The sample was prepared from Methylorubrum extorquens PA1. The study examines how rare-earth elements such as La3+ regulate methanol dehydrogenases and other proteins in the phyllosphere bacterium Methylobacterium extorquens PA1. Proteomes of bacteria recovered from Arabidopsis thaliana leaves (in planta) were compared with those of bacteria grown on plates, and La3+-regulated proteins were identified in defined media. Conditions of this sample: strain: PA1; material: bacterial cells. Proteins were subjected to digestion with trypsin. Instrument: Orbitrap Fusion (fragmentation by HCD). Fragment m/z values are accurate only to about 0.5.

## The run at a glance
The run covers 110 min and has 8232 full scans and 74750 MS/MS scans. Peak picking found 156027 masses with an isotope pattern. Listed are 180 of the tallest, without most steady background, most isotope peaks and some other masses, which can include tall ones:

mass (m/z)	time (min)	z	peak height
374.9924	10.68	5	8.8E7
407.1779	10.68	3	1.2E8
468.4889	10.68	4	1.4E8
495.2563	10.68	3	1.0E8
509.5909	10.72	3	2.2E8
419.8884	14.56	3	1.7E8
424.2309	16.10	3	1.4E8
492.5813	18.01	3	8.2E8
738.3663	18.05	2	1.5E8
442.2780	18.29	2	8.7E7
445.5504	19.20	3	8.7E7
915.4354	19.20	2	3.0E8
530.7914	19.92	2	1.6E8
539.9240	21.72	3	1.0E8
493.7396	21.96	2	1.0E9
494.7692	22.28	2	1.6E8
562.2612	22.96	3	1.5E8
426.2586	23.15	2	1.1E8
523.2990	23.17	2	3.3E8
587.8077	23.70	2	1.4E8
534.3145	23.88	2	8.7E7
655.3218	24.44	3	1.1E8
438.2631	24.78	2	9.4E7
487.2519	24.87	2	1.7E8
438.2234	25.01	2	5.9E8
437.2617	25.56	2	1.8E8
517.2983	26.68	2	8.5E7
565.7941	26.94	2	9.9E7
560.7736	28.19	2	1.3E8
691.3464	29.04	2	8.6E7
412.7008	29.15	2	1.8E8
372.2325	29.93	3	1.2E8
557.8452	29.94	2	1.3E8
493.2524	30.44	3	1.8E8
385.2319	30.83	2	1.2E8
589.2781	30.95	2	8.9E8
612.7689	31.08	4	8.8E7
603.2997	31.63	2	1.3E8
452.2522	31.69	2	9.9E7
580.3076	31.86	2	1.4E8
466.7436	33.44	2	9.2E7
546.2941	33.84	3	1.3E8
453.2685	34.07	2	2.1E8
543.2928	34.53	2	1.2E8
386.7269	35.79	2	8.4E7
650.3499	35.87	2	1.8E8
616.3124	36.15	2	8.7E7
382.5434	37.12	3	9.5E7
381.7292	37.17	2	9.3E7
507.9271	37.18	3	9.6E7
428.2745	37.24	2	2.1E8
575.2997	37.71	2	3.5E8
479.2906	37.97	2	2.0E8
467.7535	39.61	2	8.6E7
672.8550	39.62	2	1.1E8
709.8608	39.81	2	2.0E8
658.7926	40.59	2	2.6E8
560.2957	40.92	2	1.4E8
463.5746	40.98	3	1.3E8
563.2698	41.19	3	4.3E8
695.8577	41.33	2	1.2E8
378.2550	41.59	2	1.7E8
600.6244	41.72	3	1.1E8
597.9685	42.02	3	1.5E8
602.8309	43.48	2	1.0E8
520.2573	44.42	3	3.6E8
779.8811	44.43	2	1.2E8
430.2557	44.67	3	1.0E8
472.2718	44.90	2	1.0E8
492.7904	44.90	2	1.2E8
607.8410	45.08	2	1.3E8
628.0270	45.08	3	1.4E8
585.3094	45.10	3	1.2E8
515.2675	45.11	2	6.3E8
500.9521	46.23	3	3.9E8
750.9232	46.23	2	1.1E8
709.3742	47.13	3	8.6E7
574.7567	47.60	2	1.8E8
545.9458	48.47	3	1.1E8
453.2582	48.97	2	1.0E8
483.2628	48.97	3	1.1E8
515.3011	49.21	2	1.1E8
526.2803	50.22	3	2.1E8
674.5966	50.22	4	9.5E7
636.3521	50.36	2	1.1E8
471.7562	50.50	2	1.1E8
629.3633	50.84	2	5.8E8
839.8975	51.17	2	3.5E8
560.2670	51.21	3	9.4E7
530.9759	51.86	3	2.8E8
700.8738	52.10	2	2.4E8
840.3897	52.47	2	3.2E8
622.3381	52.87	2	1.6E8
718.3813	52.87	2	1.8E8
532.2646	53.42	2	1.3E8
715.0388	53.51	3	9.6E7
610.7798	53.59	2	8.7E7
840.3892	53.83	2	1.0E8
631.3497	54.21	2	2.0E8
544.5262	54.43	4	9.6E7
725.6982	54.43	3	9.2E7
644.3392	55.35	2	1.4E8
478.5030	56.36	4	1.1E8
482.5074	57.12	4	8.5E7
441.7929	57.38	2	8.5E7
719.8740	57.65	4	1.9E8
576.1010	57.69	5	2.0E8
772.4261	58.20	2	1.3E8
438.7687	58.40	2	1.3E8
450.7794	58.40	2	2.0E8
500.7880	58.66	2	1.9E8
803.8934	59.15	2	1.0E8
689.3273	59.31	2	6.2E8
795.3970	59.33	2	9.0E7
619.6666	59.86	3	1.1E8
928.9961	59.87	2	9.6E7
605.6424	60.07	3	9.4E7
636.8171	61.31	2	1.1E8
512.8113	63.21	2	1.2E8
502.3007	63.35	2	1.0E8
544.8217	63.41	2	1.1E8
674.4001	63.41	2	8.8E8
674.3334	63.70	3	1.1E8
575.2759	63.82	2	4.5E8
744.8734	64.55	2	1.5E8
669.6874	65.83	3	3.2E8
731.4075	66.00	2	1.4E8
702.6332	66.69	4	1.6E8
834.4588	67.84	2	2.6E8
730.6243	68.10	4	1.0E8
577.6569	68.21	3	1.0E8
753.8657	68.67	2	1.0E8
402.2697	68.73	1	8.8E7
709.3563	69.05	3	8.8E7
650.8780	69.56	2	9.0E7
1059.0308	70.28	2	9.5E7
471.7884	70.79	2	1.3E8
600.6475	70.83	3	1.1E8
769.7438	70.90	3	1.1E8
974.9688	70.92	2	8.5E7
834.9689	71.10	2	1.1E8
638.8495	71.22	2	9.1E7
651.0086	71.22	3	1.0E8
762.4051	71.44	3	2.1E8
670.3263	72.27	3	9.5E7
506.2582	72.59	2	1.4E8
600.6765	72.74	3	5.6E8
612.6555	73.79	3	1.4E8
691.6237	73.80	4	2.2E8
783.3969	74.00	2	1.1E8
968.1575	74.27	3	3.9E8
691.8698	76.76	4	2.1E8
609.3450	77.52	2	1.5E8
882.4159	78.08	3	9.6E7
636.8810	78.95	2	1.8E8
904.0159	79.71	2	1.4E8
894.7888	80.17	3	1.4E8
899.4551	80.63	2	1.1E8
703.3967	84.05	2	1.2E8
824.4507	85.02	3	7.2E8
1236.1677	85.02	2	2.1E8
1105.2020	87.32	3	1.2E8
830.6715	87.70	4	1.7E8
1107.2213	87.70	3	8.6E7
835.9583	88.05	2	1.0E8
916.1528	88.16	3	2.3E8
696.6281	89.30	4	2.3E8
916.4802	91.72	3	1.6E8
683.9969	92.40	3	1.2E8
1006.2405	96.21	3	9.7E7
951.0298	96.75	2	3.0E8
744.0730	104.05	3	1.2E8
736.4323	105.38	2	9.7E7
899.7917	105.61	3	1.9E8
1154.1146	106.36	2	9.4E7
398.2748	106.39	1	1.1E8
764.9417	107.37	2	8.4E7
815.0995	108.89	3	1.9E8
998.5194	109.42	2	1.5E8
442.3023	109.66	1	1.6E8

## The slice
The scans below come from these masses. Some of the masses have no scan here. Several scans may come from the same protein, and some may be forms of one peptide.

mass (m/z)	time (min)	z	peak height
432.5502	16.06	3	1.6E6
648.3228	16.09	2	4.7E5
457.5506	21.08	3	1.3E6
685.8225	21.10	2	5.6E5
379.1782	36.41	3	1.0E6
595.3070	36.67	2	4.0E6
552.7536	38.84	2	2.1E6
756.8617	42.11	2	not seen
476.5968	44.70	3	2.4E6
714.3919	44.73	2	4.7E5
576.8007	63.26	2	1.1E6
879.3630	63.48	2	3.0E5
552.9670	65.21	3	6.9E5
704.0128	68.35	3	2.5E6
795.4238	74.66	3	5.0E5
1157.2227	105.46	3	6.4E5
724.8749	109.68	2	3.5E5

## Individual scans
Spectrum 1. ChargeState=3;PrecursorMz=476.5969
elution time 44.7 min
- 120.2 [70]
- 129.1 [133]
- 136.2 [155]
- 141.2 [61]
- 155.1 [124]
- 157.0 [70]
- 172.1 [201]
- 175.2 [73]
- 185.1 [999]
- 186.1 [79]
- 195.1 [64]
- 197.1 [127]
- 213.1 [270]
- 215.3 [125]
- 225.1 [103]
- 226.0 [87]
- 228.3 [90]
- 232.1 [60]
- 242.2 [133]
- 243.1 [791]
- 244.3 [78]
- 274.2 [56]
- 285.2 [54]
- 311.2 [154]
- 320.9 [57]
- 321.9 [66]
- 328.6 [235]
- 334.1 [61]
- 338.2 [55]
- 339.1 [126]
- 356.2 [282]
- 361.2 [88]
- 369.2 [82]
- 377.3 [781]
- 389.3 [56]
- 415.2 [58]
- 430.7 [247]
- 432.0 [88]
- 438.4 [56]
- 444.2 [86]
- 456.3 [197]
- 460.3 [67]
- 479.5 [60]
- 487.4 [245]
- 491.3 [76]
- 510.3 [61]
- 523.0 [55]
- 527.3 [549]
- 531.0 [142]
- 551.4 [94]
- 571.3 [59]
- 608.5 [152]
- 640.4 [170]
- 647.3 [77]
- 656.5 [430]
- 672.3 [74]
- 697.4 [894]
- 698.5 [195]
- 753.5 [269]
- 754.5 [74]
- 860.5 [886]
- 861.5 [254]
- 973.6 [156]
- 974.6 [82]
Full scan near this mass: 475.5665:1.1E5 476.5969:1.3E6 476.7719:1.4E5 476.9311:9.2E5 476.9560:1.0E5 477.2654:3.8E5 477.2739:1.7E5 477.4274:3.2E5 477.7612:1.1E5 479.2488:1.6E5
Annotated peaks: Imm-Y at 136.2, y_1 at 175.2, a_2 or y_3(2+) at 185.1, b_2 at 213.1, y_2 at 232.1, y_6(2+) at 320.9, a_4 at 356.2, y_3 at 369.2, y_8(2+) at 430.7, y_4 at 456.3, y_9(2+) at 487.4, y_5-17 at 510.3, y_10(2+) at 523.0, y_5 at 527.3, y_11(2+) or b_6-17 at 551.4, y_12(2+) at 608.5, y_6 at 640.4, y_7 at 697.4, y_7+i at 698.5, y_8 at 860.5, y_8+i at 861.5, y_9 at 973.6, y_9+i at 974.6
Top candidate: VLNGAIYGLASHGR
Assignment confidence: firm
Protein: Phytoene desaturase (Phytoene dehydrogenase) (ctrI, A0A2N9ANX6, Methylorubrum extorquens)

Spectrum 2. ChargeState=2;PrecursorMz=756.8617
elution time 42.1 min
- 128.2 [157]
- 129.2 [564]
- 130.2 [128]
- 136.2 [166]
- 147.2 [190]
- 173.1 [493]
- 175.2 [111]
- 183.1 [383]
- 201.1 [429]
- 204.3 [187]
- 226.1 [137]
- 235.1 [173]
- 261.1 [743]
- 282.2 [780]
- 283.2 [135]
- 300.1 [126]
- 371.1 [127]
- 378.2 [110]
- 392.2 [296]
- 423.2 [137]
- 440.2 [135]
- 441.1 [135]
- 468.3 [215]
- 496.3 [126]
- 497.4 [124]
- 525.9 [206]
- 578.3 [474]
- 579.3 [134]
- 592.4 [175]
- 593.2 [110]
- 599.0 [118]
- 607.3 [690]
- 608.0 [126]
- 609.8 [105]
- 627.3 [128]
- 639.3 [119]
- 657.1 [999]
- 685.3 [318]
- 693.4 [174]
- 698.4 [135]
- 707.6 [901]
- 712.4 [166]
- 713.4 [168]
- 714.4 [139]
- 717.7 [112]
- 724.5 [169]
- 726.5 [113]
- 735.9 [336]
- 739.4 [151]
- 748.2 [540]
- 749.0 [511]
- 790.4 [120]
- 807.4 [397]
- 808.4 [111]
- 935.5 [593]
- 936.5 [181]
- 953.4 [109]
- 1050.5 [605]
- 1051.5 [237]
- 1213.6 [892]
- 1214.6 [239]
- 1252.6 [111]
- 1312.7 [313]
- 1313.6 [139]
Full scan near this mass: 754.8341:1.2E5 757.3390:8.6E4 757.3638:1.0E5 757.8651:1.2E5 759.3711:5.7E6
Annotated peaks: y_1-18 at 129.2, Imm-Y at 136.2, y_1 at 147.2, a_2 at 173.1, b_2-18 at 183.1, b_2 at 201.1, y_2 at 204.3, y_3 at 261.1, b_3-18 at 282.2, b_3 at 300.1, y_4 at 392.2, y_8(2+) or b_8(2+) at 468.3, y_9(2+) at 525.9, y_5 or b_5 at 578.3, y_10(2+) at 607.3, y_11(2+) at 657.1, y_6 at 693.4, y_12(2+) at 707.6, prec-18(2+) at 748.2, y_7-17 at 790.4, y_7 at 807.4, y_7+i at 808.4, y_8 at 935.5, y_8+i at 936.5, y_9 at 1050.5, y_9+i at 1051.5, y_10 at 1213.6, y_10+i at 1214.6, b_10 at 1252.6, y_11 at 1312.7, y_11+i at 1313.6
Top candidate: VTVYDKNDWMGGK
Assignment confidence: firm
Protein: Phytoene desaturase (Phytoene dehydrogenase) (ctrI, A0A2N9ANX6, Methylorubrum extorquens)

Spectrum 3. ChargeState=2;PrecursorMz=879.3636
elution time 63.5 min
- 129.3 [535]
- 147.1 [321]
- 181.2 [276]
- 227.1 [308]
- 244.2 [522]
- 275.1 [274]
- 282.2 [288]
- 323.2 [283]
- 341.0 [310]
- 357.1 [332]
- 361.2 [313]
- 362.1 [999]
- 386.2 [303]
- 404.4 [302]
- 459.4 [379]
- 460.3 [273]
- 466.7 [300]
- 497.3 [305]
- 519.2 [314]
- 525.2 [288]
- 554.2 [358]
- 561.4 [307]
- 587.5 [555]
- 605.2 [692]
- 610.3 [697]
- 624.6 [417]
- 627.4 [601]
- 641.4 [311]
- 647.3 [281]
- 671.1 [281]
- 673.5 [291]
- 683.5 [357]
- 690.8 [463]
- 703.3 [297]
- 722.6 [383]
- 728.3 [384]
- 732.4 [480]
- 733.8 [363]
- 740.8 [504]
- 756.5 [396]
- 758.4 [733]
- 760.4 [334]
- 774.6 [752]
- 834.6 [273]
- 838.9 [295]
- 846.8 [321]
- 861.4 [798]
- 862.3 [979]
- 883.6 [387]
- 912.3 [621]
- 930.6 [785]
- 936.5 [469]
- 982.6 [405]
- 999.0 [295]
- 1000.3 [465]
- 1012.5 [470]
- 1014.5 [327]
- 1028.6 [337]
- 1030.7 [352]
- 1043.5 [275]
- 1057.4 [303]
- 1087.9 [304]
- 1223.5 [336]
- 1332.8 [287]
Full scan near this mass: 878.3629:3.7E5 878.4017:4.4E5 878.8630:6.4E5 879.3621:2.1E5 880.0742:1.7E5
Annotated peaks: none made
Top candidate: unidentified

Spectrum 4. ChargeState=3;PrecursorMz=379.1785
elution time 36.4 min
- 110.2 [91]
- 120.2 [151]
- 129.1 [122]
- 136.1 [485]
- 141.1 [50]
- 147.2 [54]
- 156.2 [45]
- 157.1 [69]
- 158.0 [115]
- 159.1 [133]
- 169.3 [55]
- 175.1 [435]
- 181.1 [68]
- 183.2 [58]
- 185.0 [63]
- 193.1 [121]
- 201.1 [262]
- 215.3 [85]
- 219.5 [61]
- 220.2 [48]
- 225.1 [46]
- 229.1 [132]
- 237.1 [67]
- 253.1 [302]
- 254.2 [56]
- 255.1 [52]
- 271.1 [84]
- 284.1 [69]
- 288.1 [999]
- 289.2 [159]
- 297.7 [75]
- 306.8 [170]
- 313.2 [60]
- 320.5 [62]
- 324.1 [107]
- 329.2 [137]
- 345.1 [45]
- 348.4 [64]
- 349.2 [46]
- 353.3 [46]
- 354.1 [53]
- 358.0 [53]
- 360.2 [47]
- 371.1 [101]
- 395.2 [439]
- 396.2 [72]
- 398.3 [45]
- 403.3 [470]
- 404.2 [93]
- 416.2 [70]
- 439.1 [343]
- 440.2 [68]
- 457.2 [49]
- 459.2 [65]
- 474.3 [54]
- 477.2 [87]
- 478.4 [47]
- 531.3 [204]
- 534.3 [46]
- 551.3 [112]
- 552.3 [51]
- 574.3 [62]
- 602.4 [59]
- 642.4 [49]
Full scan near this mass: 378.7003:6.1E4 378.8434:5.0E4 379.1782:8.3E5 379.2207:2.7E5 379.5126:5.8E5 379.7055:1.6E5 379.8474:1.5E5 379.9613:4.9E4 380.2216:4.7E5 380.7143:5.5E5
Annotated peaks: Imm-Y at 136.1, y_1-17 at 158.0, a_2 at 159.1, y_1 at 175.1, y_2-17 at 271.1, y_2 at 288.1, b_3 at 324.1, y_3 at 403.3, y_3+i at 404.2, b_4 at 439.1, b_4+i at 440.2, y_4 at 534.3
Top candidate: SVHDYMDLR
Assignment confidence: firm
Protein: Phytoene desaturase (Phytoene dehydrogenase) (ctrI, A0A2N9ANX6, Methylorubrum extorquens)

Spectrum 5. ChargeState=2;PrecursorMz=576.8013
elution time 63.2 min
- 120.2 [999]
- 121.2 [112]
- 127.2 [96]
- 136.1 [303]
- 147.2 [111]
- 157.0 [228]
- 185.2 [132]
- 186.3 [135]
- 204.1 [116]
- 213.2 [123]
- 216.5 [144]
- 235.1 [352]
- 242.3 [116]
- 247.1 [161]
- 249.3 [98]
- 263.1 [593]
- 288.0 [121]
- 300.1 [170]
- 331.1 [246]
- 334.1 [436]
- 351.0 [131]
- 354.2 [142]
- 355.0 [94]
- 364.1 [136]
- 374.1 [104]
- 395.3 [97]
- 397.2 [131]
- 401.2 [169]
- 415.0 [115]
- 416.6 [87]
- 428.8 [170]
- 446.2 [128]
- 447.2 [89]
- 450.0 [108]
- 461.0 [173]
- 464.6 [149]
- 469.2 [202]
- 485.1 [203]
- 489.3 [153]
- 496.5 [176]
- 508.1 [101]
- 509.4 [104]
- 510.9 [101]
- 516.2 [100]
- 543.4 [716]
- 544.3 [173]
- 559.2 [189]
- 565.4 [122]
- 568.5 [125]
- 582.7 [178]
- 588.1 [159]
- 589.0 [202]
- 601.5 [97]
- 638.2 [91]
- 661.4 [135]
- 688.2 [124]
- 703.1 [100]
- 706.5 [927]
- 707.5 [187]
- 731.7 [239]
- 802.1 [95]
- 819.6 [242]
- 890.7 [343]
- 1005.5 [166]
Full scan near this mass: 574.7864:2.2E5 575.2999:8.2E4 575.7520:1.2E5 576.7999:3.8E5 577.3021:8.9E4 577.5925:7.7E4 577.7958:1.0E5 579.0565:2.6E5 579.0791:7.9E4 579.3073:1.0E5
Annotated peaks: Imm-Y at 136.1, y_1 at 147.2, a_2 at 235.1, b_2 at 263.1, b_3 at 334.1, y_4 at 446.2, y_5 at 543.4, y_5+i at 544.3, y_6 at 706.5, y_7 at 819.6, y_8 at 890.7, y_9 at 1005.5
Top candidate: FDAIYPDLAK
Assignment confidence: firm
Protein: Putative acyl-CoA thioesterase (TesA-like) (TK0001_1483, A0A2N9AL51, Methylorubrum extorquens)

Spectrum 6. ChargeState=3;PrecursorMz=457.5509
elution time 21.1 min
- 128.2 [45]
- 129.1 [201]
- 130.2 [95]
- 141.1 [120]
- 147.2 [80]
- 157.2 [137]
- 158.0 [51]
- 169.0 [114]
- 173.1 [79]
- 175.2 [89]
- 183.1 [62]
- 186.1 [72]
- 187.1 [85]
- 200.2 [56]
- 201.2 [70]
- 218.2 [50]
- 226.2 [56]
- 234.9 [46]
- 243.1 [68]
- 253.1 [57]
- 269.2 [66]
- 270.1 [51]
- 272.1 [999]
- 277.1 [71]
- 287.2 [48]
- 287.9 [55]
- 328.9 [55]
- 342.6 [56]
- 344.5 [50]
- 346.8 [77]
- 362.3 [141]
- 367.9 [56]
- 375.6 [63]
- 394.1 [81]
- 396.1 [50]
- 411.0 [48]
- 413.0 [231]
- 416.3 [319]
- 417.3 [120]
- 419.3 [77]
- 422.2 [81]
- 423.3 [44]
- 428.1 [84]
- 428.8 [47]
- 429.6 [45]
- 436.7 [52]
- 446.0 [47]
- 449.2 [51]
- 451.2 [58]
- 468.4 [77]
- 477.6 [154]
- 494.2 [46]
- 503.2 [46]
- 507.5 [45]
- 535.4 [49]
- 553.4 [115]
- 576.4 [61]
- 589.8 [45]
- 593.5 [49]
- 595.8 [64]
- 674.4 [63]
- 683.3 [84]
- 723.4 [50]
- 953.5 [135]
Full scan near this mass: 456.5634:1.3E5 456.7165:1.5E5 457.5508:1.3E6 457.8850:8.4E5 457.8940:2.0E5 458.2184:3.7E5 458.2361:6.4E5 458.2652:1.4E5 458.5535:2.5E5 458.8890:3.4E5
Annotated peaks: y_1-18 at 129.1, y_1 at 147.2, b_2-17 at 169.0, b_2 at 186.1, y_2-18 at 200.2, y_2-17 at 201.2, y_2 at 218.2, b_3-18 at 269.2, b_3 at 287.2, y_7(2+) or y_10(3+) at 362.3, y_4 at 416.3, y_4+i at 417.3, y_9(2+) at 477.6, y_5-18 at 535.4, y_5 at 553.4, y_11(2+) at 593.5, y_7 at 723.4, y_9 at 953.5
Top candidate: ANTMDDGLHPTAK
Assignment confidence: firm
Protein: Putative acyl-CoA thioesterase (TesA-like) (TK0001_1483, A0A2N9AL51, Methylorubrum extorquens)

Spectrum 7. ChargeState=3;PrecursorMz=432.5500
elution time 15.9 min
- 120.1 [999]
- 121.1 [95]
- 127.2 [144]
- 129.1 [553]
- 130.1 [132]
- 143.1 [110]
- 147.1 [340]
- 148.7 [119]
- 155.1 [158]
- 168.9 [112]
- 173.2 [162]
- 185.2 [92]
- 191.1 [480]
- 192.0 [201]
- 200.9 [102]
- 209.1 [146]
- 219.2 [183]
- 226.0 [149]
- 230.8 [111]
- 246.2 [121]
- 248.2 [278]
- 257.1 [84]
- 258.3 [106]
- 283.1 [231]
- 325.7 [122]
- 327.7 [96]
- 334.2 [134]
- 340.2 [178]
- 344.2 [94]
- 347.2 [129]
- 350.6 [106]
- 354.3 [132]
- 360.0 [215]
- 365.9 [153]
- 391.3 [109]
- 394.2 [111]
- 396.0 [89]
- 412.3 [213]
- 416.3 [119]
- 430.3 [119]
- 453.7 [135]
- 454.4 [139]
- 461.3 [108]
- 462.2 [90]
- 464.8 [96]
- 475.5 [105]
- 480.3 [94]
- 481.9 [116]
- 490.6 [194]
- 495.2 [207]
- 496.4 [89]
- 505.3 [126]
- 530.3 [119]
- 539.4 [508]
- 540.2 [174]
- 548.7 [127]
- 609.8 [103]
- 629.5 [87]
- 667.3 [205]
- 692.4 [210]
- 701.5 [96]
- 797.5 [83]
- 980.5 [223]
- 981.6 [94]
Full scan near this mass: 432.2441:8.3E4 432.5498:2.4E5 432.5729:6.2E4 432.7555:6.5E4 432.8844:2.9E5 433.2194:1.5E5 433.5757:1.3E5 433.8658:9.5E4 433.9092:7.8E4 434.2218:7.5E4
Annotated peaks: Imm-F at 120.1, y_1-18 at 129.1, y_1 at 147.1, a_2 at 191.1, b_2 at 219.2, y_4(2+) at 248.2, y_6(2+) at 334.2, y_4 at 495.2, y_4+i at 496.4, y_11(2+) at 539.4, y_6 at 667.3, y_10 at 980.5, y_10+i at 981.6
Top candidate: FAPGQGAGDGYKK
Assignment confidence: firm
Protein: Phytoene desaturase (Phytoene dehydrogenase) (ctrI, A0A2N9ANX6, Methylorubrum extorquens)

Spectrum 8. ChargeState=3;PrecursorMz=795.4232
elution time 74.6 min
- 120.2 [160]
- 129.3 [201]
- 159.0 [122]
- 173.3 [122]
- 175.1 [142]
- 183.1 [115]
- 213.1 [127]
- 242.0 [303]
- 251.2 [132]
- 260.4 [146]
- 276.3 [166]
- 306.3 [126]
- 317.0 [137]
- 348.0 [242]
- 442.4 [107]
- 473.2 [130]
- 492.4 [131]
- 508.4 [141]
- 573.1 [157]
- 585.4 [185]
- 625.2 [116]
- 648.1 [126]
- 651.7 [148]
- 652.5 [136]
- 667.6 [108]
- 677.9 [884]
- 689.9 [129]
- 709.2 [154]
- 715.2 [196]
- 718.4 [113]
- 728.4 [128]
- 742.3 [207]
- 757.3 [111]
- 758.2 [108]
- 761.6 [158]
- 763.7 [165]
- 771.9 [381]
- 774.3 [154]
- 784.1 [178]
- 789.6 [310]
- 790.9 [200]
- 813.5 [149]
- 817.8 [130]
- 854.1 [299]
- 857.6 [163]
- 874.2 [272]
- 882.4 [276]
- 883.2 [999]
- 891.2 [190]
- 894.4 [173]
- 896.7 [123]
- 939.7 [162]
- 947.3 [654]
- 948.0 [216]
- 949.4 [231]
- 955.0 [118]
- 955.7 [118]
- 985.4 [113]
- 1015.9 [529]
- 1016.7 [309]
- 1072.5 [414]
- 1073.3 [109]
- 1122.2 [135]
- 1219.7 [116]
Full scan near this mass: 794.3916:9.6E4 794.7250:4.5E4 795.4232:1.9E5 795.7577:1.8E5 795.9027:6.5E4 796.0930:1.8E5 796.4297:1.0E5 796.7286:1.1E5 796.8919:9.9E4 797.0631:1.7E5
Annotated peaks: Imm-F at 120.2, y_1 at 175.1, b_3 at 242.0, b_5 at 492.4, y_5 at 585.4, y_19(3+) at 715.2, y_21(3+) at 771.9, prec-18(3+) at 789.6, y_15(2+) at 854.1, b_9 or y_16(2+) at 882.4, y_8 at 896.7, y_17(2+) at 947.3, b_18-18(2+) at 948.0, y_18(2+) at 1015.9, y_19(2+) at 1072.5
Top candidate: AAVLHEGGFRFDMGPTILTVPR
Assignment confidence: good
Protein: Phytoene desaturase (Phytoene dehydrogenase) (ctrI, A0A2N9ANX6, Methylorubrum extorquens)

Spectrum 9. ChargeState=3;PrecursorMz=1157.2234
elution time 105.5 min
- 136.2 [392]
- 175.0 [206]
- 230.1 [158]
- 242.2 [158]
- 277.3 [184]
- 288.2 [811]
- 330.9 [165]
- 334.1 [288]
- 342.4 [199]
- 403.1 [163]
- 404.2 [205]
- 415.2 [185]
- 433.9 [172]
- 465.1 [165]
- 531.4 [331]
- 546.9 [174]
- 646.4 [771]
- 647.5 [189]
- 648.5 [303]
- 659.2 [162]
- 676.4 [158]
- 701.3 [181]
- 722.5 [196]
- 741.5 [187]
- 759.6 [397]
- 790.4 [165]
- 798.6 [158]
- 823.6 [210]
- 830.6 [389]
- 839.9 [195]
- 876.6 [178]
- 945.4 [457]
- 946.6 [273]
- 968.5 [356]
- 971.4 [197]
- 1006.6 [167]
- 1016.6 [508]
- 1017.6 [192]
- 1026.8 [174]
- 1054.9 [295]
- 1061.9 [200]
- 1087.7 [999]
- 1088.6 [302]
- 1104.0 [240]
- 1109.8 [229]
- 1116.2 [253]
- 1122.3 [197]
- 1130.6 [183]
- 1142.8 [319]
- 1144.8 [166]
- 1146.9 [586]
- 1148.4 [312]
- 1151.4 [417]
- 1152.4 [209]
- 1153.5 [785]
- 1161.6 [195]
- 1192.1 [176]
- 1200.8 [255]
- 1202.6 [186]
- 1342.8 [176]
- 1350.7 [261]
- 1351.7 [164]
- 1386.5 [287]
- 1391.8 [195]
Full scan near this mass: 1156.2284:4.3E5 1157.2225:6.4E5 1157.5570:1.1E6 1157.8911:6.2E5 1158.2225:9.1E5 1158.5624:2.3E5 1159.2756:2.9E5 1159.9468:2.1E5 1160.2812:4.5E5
Annotated peaks: Imm-Y at 136.2, y_1 at 175.0, y_2 at 288.2, b_3 at 334.1, y_3 at 403.1, y_4 at 531.4, y_5 at 646.4, y_5+i at 647.5, y_13(2+) at 722.5, y_6-18 at 741.5, y_6 at 759.6, b_17(2+) at 790.4, y_7 at 830.6, b_18(2+) at 839.9, y_8 at 945.4, y_9 at 1016.6, y_9+i at 1017.6, y_10 at 1087.7, y_10+i at 1088.6, b_13-18 at 1144.8, prec-18(3+) at 1151.4, b_24(2+) at 1192.1, y_11 at 1200.8, b_15 at 1350.7, b_15+i at 1351.7, y_12 at 1386.5
Top candidate: GLYLAGGAAHPGPGMPMVMMSGWIAADALDQDLR
Assignment confidence: firm
Protein: Phytoene desaturase (Phytoene dehydrogenase) (ctrI, A0A2N9ANX6, Methylorubrum extorquens)

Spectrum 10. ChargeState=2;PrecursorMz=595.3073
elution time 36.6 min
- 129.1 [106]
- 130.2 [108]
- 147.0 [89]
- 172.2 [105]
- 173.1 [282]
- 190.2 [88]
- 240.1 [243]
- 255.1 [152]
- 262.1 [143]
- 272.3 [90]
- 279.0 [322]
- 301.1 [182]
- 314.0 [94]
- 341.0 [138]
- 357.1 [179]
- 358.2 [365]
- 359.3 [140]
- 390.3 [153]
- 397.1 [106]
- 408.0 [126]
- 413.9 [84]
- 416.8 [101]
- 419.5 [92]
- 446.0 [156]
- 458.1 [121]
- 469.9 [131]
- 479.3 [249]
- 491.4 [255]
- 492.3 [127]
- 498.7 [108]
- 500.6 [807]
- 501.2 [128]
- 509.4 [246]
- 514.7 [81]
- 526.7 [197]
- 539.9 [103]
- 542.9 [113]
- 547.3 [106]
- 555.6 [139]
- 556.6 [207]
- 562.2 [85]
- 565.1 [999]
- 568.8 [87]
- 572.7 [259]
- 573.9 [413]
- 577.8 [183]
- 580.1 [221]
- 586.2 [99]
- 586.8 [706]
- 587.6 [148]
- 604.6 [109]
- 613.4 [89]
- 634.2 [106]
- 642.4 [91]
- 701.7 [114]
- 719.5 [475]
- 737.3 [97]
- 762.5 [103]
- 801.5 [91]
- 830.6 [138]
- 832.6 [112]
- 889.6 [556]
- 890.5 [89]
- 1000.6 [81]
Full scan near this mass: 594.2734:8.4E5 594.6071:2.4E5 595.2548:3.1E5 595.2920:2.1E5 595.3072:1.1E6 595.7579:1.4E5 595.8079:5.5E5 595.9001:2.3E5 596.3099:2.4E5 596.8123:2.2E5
Annotated peaks: none made
Top candidate: no confident match

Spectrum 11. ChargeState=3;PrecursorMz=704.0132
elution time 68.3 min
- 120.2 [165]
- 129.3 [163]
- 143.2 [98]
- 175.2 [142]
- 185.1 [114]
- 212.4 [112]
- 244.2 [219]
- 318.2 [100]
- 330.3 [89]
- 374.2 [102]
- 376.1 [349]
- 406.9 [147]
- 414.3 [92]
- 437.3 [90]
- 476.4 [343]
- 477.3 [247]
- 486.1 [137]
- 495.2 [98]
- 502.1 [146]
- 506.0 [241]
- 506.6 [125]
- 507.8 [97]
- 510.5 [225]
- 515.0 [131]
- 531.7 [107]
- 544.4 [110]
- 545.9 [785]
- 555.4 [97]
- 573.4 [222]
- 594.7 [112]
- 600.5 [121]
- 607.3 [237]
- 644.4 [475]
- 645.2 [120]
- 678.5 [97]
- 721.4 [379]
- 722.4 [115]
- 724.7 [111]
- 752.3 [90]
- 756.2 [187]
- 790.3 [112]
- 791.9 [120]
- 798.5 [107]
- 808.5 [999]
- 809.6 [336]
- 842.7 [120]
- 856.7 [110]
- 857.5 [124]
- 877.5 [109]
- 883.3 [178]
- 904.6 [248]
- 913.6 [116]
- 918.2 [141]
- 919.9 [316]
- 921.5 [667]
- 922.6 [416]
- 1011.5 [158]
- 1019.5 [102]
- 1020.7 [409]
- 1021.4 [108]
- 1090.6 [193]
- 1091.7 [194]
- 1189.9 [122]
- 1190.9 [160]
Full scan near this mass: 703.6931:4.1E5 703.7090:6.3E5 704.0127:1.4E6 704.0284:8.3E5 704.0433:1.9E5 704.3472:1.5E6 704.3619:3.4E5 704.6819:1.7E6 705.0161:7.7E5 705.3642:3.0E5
Annotated peaks: y_1 at 175.2, y_4 at 476.4, b_9(2+) at 510.5, b_10(2+) at 545.9, y_5 at 607.3, b_6 at 644.4, b_6+i at 645.2, y_6 at 721.4, y_6+i at 722.4, y_7 at 808.5, y_7+i at 809.6, b_8 at 904.6, y_8 at 921.5, y_8+i at 922.6, b_9 at 1019.5, y_9 at 1020.7, b_10 at 1090.6, y_10 at 1091.7
Top candidate: TRDGITPYDAVISNMDSVR
Assignment confidence: firm
Protein: Phytoene desaturase (Phytoene dehydrogenase) (ctrI, A0A2N9ANX6, Methylorubrum extorquens)

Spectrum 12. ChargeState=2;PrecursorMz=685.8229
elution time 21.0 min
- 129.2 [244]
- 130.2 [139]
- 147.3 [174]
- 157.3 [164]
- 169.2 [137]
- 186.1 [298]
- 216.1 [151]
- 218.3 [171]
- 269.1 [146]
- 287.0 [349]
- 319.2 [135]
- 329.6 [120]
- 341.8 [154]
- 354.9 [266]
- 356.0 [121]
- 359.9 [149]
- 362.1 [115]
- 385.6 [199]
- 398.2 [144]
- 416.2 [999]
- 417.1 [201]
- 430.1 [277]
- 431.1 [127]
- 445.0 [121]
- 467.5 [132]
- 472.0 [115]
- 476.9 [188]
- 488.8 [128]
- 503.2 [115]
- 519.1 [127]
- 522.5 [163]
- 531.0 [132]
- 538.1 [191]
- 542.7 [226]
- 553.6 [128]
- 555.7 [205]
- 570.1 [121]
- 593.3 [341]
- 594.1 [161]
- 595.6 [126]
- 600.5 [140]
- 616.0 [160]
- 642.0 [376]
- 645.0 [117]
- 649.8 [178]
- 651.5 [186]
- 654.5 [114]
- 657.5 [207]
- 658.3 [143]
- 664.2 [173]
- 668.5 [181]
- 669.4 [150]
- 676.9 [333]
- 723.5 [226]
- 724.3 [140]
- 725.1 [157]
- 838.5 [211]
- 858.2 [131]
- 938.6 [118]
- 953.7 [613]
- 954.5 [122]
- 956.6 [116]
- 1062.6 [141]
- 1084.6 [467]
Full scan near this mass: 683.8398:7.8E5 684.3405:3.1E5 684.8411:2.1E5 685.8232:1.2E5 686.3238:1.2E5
Same neutral mass as scan 6, at another charge and at about the same time. The peaks in common include scan 6's b_3, y_1, y_2, y_4, y_5, y_7, y_9 and y_11(2+).
Annotated peaks: y_1-18 at 129.2, y_1 at 147.3, b_2-17 at 169.2, b_2 at 186.1, y_2 at 218.3, b_3-18 at 269.1, b_3 at 287.0, y_3 at 319.2, y_4 at 416.2, y_4+i at 417.1, y_5 at 553.6, y_11(2+) at 593.3, prec-18(2+) at 676.9, y_7 at 723.5, y_8 at 838.5, y_9 at 953.7, y_9+i at 954.5, y_10 at 1084.6
Top candidate: ANTMDDGLHPTAK
Assignment confidence: firm
Protein: Putative acyl-CoA thioesterase (TesA-like) (TK0001_1483, A0A2N9AL51, Methylorubrum extorquens)

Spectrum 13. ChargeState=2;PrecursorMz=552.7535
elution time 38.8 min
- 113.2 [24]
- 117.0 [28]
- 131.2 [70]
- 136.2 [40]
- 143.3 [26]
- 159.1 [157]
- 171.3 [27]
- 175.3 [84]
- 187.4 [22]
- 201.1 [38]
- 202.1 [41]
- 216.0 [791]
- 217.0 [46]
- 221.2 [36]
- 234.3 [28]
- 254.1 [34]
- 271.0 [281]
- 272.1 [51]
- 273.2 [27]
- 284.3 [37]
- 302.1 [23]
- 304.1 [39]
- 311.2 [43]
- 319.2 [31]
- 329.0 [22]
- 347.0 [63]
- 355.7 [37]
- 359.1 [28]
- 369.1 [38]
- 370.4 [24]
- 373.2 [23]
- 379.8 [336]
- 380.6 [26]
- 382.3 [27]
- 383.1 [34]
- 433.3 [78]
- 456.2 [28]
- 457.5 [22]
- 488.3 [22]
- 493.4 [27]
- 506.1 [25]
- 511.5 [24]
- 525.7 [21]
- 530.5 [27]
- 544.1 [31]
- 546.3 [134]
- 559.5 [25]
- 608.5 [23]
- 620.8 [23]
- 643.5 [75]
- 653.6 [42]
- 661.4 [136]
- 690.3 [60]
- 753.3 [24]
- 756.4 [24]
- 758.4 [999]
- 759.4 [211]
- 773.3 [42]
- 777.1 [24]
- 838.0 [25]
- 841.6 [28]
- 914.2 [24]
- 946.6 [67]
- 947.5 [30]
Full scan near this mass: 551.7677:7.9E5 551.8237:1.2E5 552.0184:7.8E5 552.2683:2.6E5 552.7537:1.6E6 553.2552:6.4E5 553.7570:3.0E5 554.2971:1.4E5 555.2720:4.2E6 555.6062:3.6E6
Annotated peaks: a_2 at 131.2, b_2 at 159.1, y_1 at 175.3, b_3 at 216.0, y_2 at 304.1, a_4 at 319.2, b_4 at 347.0, y_6(2+) at 379.8, y_3 at 433.3, y_4 at 546.3, y_5 at 661.4, y_6 at 758.4, y_6+i at 759.4, y_8 at 946.6, y_8+i at 947.5
Top candidate: TGGMPDLEER
Assignment confidence: firm
Protein: Phytoene desaturase (Phytoene dehydrogenase) (ctrI, A0A2N9ANX6, Methylorubrum extorquens)

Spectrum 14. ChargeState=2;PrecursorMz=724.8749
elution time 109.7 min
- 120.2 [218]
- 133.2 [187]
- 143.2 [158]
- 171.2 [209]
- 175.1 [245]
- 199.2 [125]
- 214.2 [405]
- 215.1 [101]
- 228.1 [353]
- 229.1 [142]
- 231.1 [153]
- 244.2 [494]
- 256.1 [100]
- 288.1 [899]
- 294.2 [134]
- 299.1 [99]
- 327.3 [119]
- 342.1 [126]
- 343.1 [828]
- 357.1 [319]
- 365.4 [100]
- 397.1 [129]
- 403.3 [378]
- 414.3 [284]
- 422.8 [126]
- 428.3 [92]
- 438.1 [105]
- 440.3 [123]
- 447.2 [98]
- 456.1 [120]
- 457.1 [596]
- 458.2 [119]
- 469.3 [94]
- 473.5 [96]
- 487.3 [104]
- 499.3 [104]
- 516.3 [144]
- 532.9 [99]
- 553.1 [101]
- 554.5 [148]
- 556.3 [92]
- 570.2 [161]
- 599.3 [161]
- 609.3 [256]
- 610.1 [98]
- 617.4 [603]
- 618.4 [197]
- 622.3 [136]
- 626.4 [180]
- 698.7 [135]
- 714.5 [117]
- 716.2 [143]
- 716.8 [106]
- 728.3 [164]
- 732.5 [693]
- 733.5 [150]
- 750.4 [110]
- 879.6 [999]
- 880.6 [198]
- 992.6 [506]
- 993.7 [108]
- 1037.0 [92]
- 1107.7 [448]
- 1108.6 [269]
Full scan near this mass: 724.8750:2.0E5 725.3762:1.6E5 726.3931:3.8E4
Annotated peaks: Imm-F at 120.2, y_1 at 175.1, b_2 at 214.2, y_2 at 288.1, b_3 at 342.1, y_3 at 403.3, b_4-17 or y_7(2+) at 440.3, b_4 at 457.1, b_4+i at 458.2, y_4-17 at 499.3, y_4 at 516.3, y_9(2+) at 554.5, b_5 at 570.2, y_5 at 617.4, y_5+i at 618.4, prec-18(2+) at 716.2, y_6 at 732.5, y_6+i at 733.5, y_7 at 879.6, y_7+i at 880.6, y_8 at 992.6, y_8+i at 993.7, y_9 at 1107.7, y_9+i at 1108.6
Top candidate: (carb)-AVQDLFDTIDLR
Assignment confidence: good
Protein: Phytoene desaturase (Phytoene dehydrogenase) (ctrI, A0A2N9ANX6, Methylorubrum extorquens)

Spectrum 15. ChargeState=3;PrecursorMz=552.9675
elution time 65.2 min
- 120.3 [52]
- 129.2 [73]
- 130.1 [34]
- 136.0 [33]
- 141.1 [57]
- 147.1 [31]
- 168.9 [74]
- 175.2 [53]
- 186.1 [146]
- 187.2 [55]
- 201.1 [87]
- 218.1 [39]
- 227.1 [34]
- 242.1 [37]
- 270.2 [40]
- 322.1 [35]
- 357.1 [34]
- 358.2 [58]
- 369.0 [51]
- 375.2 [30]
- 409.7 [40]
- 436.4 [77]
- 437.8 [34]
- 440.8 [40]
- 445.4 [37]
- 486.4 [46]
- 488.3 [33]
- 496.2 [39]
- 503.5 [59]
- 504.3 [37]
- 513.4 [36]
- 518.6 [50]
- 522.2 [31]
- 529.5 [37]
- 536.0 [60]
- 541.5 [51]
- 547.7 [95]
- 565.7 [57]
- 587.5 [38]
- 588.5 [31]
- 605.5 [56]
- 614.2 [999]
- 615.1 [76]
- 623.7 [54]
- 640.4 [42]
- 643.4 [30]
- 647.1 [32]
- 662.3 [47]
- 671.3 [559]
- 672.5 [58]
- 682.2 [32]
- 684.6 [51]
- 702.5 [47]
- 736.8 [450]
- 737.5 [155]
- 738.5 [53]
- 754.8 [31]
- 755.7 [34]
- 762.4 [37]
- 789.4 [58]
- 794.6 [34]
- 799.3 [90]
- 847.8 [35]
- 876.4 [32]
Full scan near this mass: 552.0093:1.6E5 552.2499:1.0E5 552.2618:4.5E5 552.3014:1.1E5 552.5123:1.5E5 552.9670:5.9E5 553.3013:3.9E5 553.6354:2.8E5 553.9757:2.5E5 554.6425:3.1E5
Annotated peaks: y_1 at 175.2, b_2 at 186.1, y_3 at 375.2, y_4 at 488.3, y_5 at 587.5, y_11(2+) at 614.2, y_12(2+) at 671.3, y_6 at 702.5, y_13(2+) at 736.8, b_8 at 799.3
Top candidate: ANMNPGTLRDVLSLR
Assignment confidence: firm
Protein: Phytoene desaturase (Phytoene dehydrogenase) (ctrI, A0A2N9ANX6, Methylorubrum extorquens)

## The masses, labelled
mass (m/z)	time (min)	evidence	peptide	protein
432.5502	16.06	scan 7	FAPGQGAGDGYKK	ctrI
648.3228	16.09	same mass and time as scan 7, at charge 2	FAPGQGAGDGYKK	ctrI
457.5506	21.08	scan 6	ANTMDDGLHPTAK	Putative acyl-CoA thioesterase (TesA-like) (A0A2N9AL51)
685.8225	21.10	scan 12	ANTMDDGLHPTAK	Putative acyl-CoA thioesterase (TesA-like) (A0A2N9AL51)
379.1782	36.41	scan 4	SVHDYMDLR	ctrI
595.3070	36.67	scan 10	unlabelled	-
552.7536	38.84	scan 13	TGGMPDLEER	ctrI
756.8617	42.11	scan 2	VTVYDKNDWMGGK	ctrI
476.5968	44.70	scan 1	VLNGAIYGLASHGR	ctrI
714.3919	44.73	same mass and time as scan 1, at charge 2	VLNGAIYGLASHGR	ctrI
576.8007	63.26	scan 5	FDAIYPDLAK	Putative acyl-CoA thioesterase (TesA-like) (A0A2N9AL51)
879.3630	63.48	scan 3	unlabelled	-
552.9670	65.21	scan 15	ANMNPGTLRDVLSLR	ctrI
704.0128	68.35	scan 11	TRDGITPYDAVISNMDSVR	ctrI
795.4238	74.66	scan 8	AAVLHEGGFRFDMGPTILTVPR	ctrI
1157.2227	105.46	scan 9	GLYLAGGAAHPGPGMPMVMMSGWIAADALDQDLR	ctrI
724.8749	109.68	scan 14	(carb)-AVQDLFDTIDLR	ctrI

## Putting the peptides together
- Scans 1, 2, 4, 7, 8, 9, 11, 13, 14 and 15: 10 peptides of Phytoene desaturase (Phytoene dehydrogenase) (ctrI, A0A2N9ANX6, Methylorubrum extorquens). These scans cover residues 30-64, 76-84, 116-128, 148-174, 272-290, 412-421, 439-452 and 468-501 of its 512 residues.
- Scans 5, 6 and 12: 2 peptides of Putative acyl-CoA thioesterase (TesA-like) (TK0001_1483, A0A2N9AL51, Methylorubrum extorquens). These scans cover residues 148-157 and 176-188 of its 216 residues.